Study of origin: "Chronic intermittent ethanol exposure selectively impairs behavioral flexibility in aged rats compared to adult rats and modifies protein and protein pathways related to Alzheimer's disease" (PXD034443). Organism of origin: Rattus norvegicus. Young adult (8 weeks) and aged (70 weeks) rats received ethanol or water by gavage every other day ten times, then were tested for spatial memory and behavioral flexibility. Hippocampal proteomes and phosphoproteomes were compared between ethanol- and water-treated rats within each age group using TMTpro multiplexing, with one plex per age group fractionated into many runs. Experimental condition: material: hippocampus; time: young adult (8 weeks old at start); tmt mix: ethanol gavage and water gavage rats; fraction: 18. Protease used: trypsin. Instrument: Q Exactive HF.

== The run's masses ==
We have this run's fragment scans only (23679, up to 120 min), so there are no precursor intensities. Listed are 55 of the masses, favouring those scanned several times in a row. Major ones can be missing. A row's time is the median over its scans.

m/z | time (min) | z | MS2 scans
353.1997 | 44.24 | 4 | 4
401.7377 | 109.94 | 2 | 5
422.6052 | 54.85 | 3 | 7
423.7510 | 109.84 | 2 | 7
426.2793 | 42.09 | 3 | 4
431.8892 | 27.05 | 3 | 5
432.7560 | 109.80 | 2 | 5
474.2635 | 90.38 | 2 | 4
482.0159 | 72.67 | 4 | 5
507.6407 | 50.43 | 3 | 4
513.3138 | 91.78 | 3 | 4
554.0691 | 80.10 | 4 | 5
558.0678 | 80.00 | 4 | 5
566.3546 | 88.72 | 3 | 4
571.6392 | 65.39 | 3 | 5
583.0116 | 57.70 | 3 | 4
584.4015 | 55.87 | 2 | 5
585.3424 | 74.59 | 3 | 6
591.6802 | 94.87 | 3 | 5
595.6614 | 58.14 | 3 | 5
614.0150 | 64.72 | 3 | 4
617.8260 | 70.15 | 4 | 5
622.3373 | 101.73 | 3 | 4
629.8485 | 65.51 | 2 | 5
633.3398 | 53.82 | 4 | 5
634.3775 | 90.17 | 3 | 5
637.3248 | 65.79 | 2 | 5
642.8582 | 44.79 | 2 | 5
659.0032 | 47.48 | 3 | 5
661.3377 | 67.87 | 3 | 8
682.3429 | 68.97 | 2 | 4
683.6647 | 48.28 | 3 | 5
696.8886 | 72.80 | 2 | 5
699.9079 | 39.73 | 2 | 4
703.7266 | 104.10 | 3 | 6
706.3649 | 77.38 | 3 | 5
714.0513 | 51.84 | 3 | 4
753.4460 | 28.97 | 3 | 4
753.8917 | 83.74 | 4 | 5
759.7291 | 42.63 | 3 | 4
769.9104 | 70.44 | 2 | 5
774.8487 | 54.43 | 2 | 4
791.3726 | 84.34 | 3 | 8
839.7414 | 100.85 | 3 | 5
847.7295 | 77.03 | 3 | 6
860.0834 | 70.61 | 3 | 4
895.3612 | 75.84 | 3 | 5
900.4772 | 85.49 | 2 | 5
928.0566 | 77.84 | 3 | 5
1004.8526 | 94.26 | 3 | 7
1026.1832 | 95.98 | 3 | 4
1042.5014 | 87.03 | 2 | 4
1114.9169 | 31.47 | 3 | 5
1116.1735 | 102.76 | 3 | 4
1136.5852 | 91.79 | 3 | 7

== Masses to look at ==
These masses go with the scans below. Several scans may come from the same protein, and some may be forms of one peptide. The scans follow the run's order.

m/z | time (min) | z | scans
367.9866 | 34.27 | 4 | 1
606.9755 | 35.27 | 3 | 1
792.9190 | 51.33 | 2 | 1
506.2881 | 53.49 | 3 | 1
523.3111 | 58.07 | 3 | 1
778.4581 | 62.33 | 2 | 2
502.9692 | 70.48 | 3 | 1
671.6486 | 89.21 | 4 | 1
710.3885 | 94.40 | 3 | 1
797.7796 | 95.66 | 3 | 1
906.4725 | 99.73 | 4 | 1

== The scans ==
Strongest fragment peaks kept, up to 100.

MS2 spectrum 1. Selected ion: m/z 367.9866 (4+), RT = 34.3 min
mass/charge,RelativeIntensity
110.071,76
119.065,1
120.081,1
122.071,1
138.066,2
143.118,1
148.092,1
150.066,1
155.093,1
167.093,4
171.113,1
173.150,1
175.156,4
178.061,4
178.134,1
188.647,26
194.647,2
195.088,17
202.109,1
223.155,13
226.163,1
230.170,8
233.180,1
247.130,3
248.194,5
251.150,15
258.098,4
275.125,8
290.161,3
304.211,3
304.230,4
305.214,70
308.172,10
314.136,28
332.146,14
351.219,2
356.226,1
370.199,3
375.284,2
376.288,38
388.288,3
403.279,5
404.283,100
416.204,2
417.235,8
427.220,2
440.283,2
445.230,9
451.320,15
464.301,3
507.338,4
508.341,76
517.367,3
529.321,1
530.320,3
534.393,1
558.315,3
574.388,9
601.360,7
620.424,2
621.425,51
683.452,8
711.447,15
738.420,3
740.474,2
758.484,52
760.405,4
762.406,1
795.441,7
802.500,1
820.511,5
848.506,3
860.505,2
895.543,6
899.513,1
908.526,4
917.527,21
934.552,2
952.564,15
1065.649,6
Peak labels:
451.320 y1 +K(tmtpro)
226.163 y1^2
508.341 y2 +G
621.425 y3 +L
758.484 y4 +H
895.543 y5 +H
952.564 y6 +G
1065.649 y7 +L
404.283 b1 +(tmtpro)-V
517.367 b2 +L
574.388 b3 +G
711.447 b4 +H
356.226 b4^2
848.506 b5 +H
740.474 y4-H2O
376.288 a1
683.452 a4
820.511 a5
143.118 internal-LG-CO
167.093 internal-GH-CO
171.113 internal-LG
195.088 internal-GH
223.155 internal-HL-CO
247.130 internal-HH-CO
251.150 internal-HL
275.125 internal-HH
308.172 internal-LGH
332.146 internal-GHH
445.230 internal-LGHH
110.071 Imm-H
305.214 tag ion
Plausible peptides: {"(tmtpro)-VLGHHLGK(tmtpro)": 0.99}

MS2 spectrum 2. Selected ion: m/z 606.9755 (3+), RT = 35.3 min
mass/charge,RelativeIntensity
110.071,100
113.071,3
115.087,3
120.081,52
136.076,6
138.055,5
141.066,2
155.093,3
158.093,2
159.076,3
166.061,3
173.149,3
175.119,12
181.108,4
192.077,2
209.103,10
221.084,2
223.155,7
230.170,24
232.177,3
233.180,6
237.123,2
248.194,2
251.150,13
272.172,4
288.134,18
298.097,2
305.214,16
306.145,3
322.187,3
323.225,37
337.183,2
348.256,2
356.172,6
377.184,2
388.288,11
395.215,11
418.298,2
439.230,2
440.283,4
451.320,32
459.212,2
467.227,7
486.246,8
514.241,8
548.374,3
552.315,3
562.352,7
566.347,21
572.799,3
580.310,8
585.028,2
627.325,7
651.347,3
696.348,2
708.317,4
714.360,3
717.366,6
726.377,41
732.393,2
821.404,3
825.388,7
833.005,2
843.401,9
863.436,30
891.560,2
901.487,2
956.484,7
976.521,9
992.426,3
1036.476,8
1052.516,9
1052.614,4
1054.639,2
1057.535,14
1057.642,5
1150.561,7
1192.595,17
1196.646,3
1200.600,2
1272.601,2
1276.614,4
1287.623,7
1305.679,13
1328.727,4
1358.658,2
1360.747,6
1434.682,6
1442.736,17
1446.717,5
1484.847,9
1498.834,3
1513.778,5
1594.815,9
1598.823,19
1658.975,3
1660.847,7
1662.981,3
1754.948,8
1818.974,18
Peak labels:
451.320 y1 +K(tmtpro)
566.347 y2 +D
726.377 y3 +C(cam)
863.436 y4 +H
976.521 y5 +L
1192.595 y7 +SE
1305.679 y8 +L
1442.736 y9 +H
1513.778 y10 +A
1660.847 y11 +F
159.076 b2 +GT
306.145 b3 +F
377.184 b4 +A
514.241 b5 +H
627.325 b6 +L
714.360 b7 +S
843.401 b8 +E
956.484 b9 +L
141.066 b2-H2O
288.134 b3-H2O
696.348 b7-H2O
825.388 b8-H2O
486.246 a5
181.108 internal-AH-CO
209.103 internal-AH
223.155 internal-HL-CO
251.150 internal-HL
298.097 internal-HC(cam)
322.187 internal-AHL
356.172 internal-FAH
467.227 internal-HLSE
110.071 Imm-H
120.081 Imm-F
305.214 tag ion
Plausible peptides: {"GTFAHLSELHC(cam)DK(tmtpro)": 0.99}

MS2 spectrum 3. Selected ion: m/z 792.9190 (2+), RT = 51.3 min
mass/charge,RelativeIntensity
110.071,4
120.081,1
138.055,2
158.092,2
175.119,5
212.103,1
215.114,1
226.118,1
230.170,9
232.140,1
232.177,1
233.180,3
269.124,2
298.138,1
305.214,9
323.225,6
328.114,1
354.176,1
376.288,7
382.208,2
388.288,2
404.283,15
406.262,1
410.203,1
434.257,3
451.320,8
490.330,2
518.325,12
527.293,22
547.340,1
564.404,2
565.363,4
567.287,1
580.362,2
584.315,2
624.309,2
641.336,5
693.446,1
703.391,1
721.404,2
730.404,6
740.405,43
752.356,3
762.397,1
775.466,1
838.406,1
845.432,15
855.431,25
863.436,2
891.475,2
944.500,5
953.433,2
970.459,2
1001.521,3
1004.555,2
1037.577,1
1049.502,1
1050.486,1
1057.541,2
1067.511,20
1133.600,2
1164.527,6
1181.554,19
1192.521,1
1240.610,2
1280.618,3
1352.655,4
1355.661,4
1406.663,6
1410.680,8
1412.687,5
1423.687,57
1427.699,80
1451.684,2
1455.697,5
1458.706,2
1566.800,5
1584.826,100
Peak labels:
175.119 y1 +R
232.140 y2 +G
527.293 y5 +E(-h2o)AL
584.315 y6 +G
641.336 y7 +G
740.405 y8 +V
855.431 y9 +D
970.459 y10 +D
1067.511 y11 +P
1181.554 y12 +N
404.283 b1 +(tmtpro)-V
518.325 b2 +N
730.404 b4 +PD
845.432 b5 +D
944.500 b6 +V
1001.521 b7 +G
1240.610 b10 +GE(-h2o)A
158.092 y1-NH3
215.114 y2-NH3
567.287 y6-NH3
624.309 y7-NH3
838.406 y9-NH3
953.433 y10-NH3
1049.502 y11-H2O
1050.486 y11-NH3
1164.527 y12-NH3
376.288 a1
490.330 a2
1584.826 prec
328.114 internal-PDD
305.214 tag ion
Plausible peptides: {"(tmtpro)-VNPDDVGGE(-h2o)ALGR": 0.85}

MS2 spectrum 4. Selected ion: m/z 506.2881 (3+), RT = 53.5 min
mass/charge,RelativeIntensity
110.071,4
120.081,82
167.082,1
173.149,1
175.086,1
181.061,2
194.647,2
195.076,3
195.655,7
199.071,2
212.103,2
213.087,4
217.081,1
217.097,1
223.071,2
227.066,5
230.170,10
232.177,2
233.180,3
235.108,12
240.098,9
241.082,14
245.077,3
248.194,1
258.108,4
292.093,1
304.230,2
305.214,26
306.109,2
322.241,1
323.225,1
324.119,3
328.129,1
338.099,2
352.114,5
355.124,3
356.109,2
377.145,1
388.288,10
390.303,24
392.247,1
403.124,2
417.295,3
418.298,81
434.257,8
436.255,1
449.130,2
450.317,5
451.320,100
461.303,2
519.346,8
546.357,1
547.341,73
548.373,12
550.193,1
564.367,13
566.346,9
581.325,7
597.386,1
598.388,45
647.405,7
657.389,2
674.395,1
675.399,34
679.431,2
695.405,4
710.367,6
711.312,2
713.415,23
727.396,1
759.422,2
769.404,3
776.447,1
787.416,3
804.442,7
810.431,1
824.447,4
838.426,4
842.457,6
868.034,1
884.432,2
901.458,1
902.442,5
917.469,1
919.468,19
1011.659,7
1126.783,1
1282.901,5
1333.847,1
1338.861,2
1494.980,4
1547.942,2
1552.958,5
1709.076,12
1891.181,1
Peak labels:
451.320 y1 +K(tmtpro)
598.388 y2 +F
713.415 y3 +D
842.457 y4 +E
418.298 b1 +(tmtpro)-I
547.341 b2 +E
675.399 b3 +Q
804.442 b4 +E
919.468 b5 +D
695.405 y3-H2O
824.447 y4-H2O
657.389 b3-H2O
787.416 b4-NH3
901.458 b5-H2O
902.442 b5-NH3
390.303 a1
519.346 a2
647.405 a3
776.447 a4
217.081 internal-ED-CO
227.066 internal-ED-H2O
240.098 internal-EQ-H2O
245.077 internal-ED
258.108 internal-EQ
120.081 Imm-F
305.214 tag ion
Plausible peptides: {"(tmtpro)-IEQEDFK(tmtpro)": 0.99}

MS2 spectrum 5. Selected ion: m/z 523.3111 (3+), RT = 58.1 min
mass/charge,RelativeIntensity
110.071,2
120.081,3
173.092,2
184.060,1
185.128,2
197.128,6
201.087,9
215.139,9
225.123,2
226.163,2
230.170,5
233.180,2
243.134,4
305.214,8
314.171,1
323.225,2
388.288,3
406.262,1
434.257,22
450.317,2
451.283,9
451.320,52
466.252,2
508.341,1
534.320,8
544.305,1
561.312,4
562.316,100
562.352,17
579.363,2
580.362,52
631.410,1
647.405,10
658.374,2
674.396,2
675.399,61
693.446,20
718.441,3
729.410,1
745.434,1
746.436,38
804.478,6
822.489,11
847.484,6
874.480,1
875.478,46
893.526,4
Peak labels:
451.320 y1 +K(tmtpro)
226.163 y1^2
580.362 y2 +E
693.446 y3 +L
822.489 y4 +E
893.526 y5 +A
434.257 b1 +(tmtpro)-E
562.316 b2 +Q
675.399 b3 +L
746.436 b4 +A
875.478 b5 +E
562.352 y2-H2O
804.478 y4-H2O
544.305 b2-H2O
658.374 b3-NH3
729.410 b4-NH3
406.262 a1
534.320 a2
647.405 a3
718.441 a4
847.484 a5
173.092 internal-AE-CO
185.128 internal-LA
201.087 internal-AE
215.139 internal-EL-CO
225.123 internal-EL-H2O
243.134 internal-EL
314.171 internal-LAE
305.214 tag ion
Plausible peptides: {"(tmtpro)-EQLAELEK(tmtpro)": 0.99}

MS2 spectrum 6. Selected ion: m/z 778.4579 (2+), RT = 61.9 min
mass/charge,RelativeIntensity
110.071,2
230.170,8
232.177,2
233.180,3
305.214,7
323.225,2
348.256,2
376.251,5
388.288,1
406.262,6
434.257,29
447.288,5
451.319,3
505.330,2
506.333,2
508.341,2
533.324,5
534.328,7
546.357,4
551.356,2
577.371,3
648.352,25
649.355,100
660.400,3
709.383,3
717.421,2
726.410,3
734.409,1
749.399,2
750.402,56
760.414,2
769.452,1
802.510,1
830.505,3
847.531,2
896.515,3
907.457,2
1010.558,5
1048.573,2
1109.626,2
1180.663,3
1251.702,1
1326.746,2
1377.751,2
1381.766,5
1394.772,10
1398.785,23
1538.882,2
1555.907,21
Peak labels:
451.319 y1 +K(tmtpro)
508.341 y2 +G
726.410 y3 +W(diox)
896.515 y5 +GL
1010.558 y6 +N
1109.626 y7 +V
1180.663 y8 +A
376.251 b1 +(tmtpro)-A
447.288 b2 +A
546.357 b3 +V
660.400 b4 +N
717.421 b5 +G
830.505 b6 +L
1048.573 b7 +W(diox)
709.383 y3-NH3
348.256 a1
802.510 a6
769.452 prec-H2O^2
1555.907 prec
305.214 tag ion
Plausible peptides: {"(tmtpro)-AAVNGLW(diox)GK(tmtpro)": 0.40}

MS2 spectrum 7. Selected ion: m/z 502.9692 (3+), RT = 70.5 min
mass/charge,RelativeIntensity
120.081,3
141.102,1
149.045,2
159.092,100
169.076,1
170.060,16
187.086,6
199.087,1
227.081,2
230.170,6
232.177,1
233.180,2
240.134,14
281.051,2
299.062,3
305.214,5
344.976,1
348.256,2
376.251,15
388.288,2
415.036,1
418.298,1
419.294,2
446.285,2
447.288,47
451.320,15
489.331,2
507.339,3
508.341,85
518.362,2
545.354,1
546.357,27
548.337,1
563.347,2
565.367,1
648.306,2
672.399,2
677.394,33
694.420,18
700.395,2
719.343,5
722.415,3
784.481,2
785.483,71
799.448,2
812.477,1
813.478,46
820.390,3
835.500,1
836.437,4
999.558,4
Peak labels:
451.320 y1 +K(tmtpro)
508.341 y2 +G
694.420 y3 +W
376.251 b1 +(tmtpro)-A
447.288 b2 +A
546.357 b3 +V
700.395 b5 +N(-nh3)G
813.478 b6 +L
999.558 b7 +W
677.394 y3-NH3
348.256 a1
419.294 a2
518.362 a3
672.399 a5
785.483 a6
159.092 Imm-W
305.214 tag ion
Plausible peptides: {"(tmtpro)-AAVN(-nh3)GLWGK(tmtpro)": 0.75}

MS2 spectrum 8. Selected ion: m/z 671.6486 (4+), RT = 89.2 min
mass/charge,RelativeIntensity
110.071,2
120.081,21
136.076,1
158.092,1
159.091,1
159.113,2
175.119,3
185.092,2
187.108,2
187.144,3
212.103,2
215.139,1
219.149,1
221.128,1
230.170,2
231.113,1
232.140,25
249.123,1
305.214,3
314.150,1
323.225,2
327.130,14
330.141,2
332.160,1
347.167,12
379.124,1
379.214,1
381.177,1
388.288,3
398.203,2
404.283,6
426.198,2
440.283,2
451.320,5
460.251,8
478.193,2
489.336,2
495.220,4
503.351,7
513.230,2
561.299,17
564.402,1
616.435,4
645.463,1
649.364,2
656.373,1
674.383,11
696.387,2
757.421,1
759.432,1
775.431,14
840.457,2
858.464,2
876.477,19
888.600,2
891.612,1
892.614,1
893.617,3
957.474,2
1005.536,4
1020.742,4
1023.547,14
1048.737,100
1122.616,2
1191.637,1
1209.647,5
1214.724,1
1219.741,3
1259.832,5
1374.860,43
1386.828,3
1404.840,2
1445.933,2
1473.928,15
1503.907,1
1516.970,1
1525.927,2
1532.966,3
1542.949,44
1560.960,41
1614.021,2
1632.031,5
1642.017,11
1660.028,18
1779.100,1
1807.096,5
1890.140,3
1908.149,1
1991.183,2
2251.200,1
Peak labels:
175.119 y1 +R
232.140 y2 +G
347.167 y3 +N(deam)
460.251 y4 +I
561.299 y5 +T
674.383 y6 +L
775.431 y7 +T
876.477 y8 +T
1023.547 y9 +F
1122.616 y10 +V
1209.647 y11 +S
404.283 b1 +(tmtpro)-V
503.351 b2 +V
616.435 b3 +L
1048.737 b4 +K(tmtpro)
1259.832 b6 +PN
1374.860 b7 +D
1473.928 b8 +V
1560.960 b9 +S
1660.028 b10 +V
1807.096 b11 +F
1908.149 b12 +T
158.092 y1-NH3
330.141 y3-NH3
656.373 y6-H2O
757.421 y7-H2O
379.214 y7-H2O^2
858.464 y8-H2O
1005.536 y9-H2O
1191.637 y11-H2O
1542.949 b9-H2O
1642.017 b10-H2O
1890.140 b12-H2O
1991.183 b13-H2O
1020.742 a4
1445.933 a8
1532.966 a9
1632.031 a10
1779.100 a11
159.113 internal-VS-CO
187.108 internal-VS
187.144 internal-TL-CO
212.103 internal-PN
215.139 internal-TL
221.128 internal-FT-CO
231.113 internal-FT-H2O
249.123 internal-FT
327.130 internal-PND
426.198 internal-PNDV
513.230 internal-PNDVS
645.463 internal-VLK(tmtpro)
759.432 internal-K(tmtpro)PND
120.081 Imm-F
305.214 tag ion
Plausible peptides: {"(tmtpro)-VVLK(tmtpro)PNDVSVFTTLTIN(deam)GR via the M+1 peak": 0.90}

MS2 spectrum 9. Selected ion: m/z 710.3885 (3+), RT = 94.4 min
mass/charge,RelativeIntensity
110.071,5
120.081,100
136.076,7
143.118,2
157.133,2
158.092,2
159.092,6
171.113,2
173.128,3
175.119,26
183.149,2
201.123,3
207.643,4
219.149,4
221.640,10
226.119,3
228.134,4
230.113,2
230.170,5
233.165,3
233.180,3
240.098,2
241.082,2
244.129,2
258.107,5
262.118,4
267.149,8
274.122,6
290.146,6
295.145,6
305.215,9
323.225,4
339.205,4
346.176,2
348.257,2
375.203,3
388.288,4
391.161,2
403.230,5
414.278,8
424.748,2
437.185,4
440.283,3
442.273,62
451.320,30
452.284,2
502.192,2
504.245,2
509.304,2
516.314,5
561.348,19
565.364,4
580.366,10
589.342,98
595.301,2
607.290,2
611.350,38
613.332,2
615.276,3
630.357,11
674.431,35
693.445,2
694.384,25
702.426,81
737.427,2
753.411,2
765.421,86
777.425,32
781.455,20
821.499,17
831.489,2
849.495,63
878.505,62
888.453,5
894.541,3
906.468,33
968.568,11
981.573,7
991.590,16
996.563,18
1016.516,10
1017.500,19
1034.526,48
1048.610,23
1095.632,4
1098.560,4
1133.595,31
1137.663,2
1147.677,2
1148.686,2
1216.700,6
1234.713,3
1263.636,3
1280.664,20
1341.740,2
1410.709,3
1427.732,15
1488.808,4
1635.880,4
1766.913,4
Peak labels:
175.119 y1 +R
290.146 y2 +D
403.230 y3 +I
516.314 y4 +L
630.357 y5 +N
777.425 y6 +F
906.468 y7 +E
1034.526 y8 +Q
1133.595 y9 +V
1280.664 y10 +F
1427.732 y11 +F
442.273 b1 +(tmtpro)-H
221.640 b1^2
589.342 b2 +F
702.426 b3 +I
849.495 b4 +F
996.563 b5 +F
1095.632 b6 +V
158.092 y1-NH3
613.332 y5-NH3
888.453 y7-H2O
1016.516 y8-H2O
1017.500 y8-NH3
1263.636 y10-NH3
1410.709 y11-NH3
831.489 b4-H2O
414.278 a1
561.348 a2
674.431 a3
821.499 a4
968.568 a5
228.134 internal-VQ
230.113 internal-QE-CO
240.098 internal-QE-H2O
258.107 internal-QE
262.118 internal-FN
267.149 internal-FF-CO
295.145 internal-FF
375.203 internal-FVQ
391.161 internal-EFN
504.245 internal-FVQE
110.071 Imm-H
120.081 Imm-F
305.215 tag ion
Plausible peptides: {"(tmtpro)-HFIFFVQEFNLIDR": 0.99}

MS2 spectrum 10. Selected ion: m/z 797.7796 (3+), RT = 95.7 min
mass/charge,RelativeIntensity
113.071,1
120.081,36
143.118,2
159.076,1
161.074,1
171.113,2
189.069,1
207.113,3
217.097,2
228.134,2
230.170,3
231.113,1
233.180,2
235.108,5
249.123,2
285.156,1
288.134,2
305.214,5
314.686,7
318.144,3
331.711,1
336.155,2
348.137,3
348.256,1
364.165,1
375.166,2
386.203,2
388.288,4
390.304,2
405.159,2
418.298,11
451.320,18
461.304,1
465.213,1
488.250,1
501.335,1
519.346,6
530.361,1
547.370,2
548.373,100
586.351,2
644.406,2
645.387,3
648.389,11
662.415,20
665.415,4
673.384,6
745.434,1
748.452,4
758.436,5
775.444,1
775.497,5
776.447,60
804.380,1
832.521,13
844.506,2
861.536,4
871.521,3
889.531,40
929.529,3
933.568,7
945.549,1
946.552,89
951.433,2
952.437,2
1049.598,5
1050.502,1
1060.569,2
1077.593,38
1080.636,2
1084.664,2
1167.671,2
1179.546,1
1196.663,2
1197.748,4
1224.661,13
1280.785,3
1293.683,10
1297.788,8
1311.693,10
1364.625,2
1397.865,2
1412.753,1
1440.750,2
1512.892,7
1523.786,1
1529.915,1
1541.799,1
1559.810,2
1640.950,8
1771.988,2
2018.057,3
Peak labels:
451.320 y1 +K(tmtpro)
548.373 y2 +P
662.415 y3 +N
331.711 y3^2
775.497 y4 +L
832.521 y5 +G
933.568 y6 +T
1080.636 y7 +F
1167.671 y8 +S
418.298 b1 +(tmtpro)-I
519.346 b2 +T
648.389 b3 +E
776.447 b4 +Q
889.531 b5 +I
946.552 b6 +G
1077.593 b7 +M
1224.661 b8 +F
1311.693 b9 +S
1559.810 b11 +FT
530.361 y2-H2O
644.406 y3-H2O
645.387 y3-NH3
501.335 b2-H2O
758.436 b4-H2O
871.521 b5-H2O
929.529 b6-NH3
1060.569 b7-NH3
1293.683 b9-H2O
1440.750 b10-H2O
1541.799 b11-H2O
390.304 a1
748.452 a4
861.536 a5
1049.598 a7
1196.663 a8
143.118 internal-IG-CO
159.076 internal-TG
161.074 internal-GM-CO
171.113 internal-IG
189.069 internal-GM
207.113 internal-FS-CO
217.097 internal-FS-H2O
228.134 internal-LN
231.113 internal-FT-H2O
235.108 internal-FS
249.123 internal-FT
285.156 internal-GLN
318.144 internal-SFT-H2O
336.155 internal-SFT
386.203 internal-TGLN
120.081 Imm-F
305.214 tag ion
Plausible peptides: {"(tmtpro)-ITEQIGMFSFTGLNPK(tmtpro)": 0.99}

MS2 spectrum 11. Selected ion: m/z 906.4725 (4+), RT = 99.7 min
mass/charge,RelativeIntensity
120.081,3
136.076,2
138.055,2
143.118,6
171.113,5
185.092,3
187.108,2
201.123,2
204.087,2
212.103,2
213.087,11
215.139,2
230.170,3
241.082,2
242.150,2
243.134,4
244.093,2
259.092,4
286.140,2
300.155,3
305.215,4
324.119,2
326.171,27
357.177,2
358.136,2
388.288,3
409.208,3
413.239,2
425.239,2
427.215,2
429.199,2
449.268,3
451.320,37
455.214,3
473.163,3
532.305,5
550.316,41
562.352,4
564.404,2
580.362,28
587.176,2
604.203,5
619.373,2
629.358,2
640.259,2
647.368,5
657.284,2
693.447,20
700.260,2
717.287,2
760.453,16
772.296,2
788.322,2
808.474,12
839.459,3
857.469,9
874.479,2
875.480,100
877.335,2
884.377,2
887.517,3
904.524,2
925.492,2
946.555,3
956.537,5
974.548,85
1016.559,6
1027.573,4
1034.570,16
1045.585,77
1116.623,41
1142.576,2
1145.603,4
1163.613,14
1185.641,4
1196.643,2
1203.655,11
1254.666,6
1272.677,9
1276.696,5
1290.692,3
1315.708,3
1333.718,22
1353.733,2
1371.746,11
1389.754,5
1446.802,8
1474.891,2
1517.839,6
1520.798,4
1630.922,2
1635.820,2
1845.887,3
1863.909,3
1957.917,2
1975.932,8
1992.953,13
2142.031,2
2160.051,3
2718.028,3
Peak labels:
451.320 y1 +K(tmtpro)
580.362 y2 +E
693.447 y3 +L
808.474 y4 +D
1034.570 y6 +EP
1163.613 y7 +E
1276.696 y8 +L
1333.718 y9 +G
1446.802 y10 +L
1517.839 y11 +A
1630.922 y12 +L
449.268 b2 +(tmtpro)-GS
550.316 b3 +T
647.368 b4 +P
760.453 b5 +L
875.480 b6 +D
974.548 b7 +V
1045.585 b8 +A
1116.623 b9 +A
1203.655 b10 +S
1290.692 b11 +S
1389.754 b12 +V
1520.798 b13 +M
1635.820 b14 +D
1863.909 b16 +NN
1992.953 b17 +E
562.352 y2-H2O
887.517 y5-H2O
1016.559 y6-H2O
1145.603 y7-H2O
1315.708 y9-H2O
532.305 b3-H2O
629.358 b4-H2O
857.469 b6-H2O
956.537 b7-H2O
1027.573 b8-H2O
1185.641 b10-H2O
1272.677 b11-H2O
1371.746 b12-H2O
1845.887 b16-H2O
1975.932 b17-NH3
2160.051 b19-NH3
619.373 a4
946.555 a7
143.118 internal-VA-CO
171.113 internal-VA
185.092 internal-PD-CO
187.108 internal-SV
213.087 internal-PD
215.139 internal-EL-CO
241.082 internal-EE-H2O
242.150 internal-VAA
243.134 internal-EL
244.093 internal-NE
259.092 internal-EE
286.140 internal-STP
300.155 internal-GLE
326.171 internal-PLD
357.177 internal-NEL
358.136 internal-NNE
413.239 internal-LGLE
425.239 internal-PLDV
429.199 internal-GLEE
455.214 internal-EPDL
473.163 internal-DNNE
305.215 tag ion
Plausible peptides: {"(tmtpro)-GSTPLDVAASSVMDNNELALGLEEPDLEK(tmtpro)": 0.99}

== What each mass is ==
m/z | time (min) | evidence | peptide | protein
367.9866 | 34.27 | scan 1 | (tmtpro)-VLGHHLGK(tmtpro) | Hbb (or a close relative)
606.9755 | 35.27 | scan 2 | GTFAHLSELHC(cam)DK(tmtpro) | Hbb (or a close relative)
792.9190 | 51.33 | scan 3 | (tmtpro)-VNPDDVGGE(-h2o)ALGR | Hbb (or a close relative)
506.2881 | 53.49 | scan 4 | (tmtpro)-IEQEDFK(tmtpro) | Rapgef4
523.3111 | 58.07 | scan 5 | (tmtpro)-EQLAELEK(tmtpro) | Rapgef4
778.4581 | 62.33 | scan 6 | (tmtpro)-AAVNGLW(diox)GK(tmtpro) (only a guess) | Hbb (or a close relative), if the peptide is right
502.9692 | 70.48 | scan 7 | (tmtpro)-AAVN(-nh3)GLWGK(tmtpro) (uncertain) | Hbb (or a close relative), if the peptide is right
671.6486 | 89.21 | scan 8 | (tmtpro)-VVLK(tmtpro)PNDVSVFTTLTIN(deam)GR via the M+1 peak | Rapgef4
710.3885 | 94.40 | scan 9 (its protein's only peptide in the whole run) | (tmtpro)-HFIFFVQEFNLIDR | Mob1a (rests on one peptide)
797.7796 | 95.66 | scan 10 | (tmtpro)-ITEQIGMFSFTGLNPK(tmtpro) | Got1
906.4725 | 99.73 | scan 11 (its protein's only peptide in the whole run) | (tmtpro)-GSTPLDVAASSVMDNNELALGLEEPDLEK(tmtpro) | Ryr3 (rests on one peptide)

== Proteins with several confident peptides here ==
- Scans 1, 2 and 3: 3 peptides of Hemoglobin subunit beta-1 (Hbb, P02091). These scans cover residues 19-31, 84-96 and 114-121 of its 147 residues. 2 of the peptides could also come from a close relative. Scans 6 and 7 may belong here too.
- Scans 4, 5 and 8: 3 peptides of Rap guanine nucleotide exchange factor 4 (Rapgef4, D3KR63). These scans cover residues 138-144, 621-628 and 721-739 of its 1011 residues.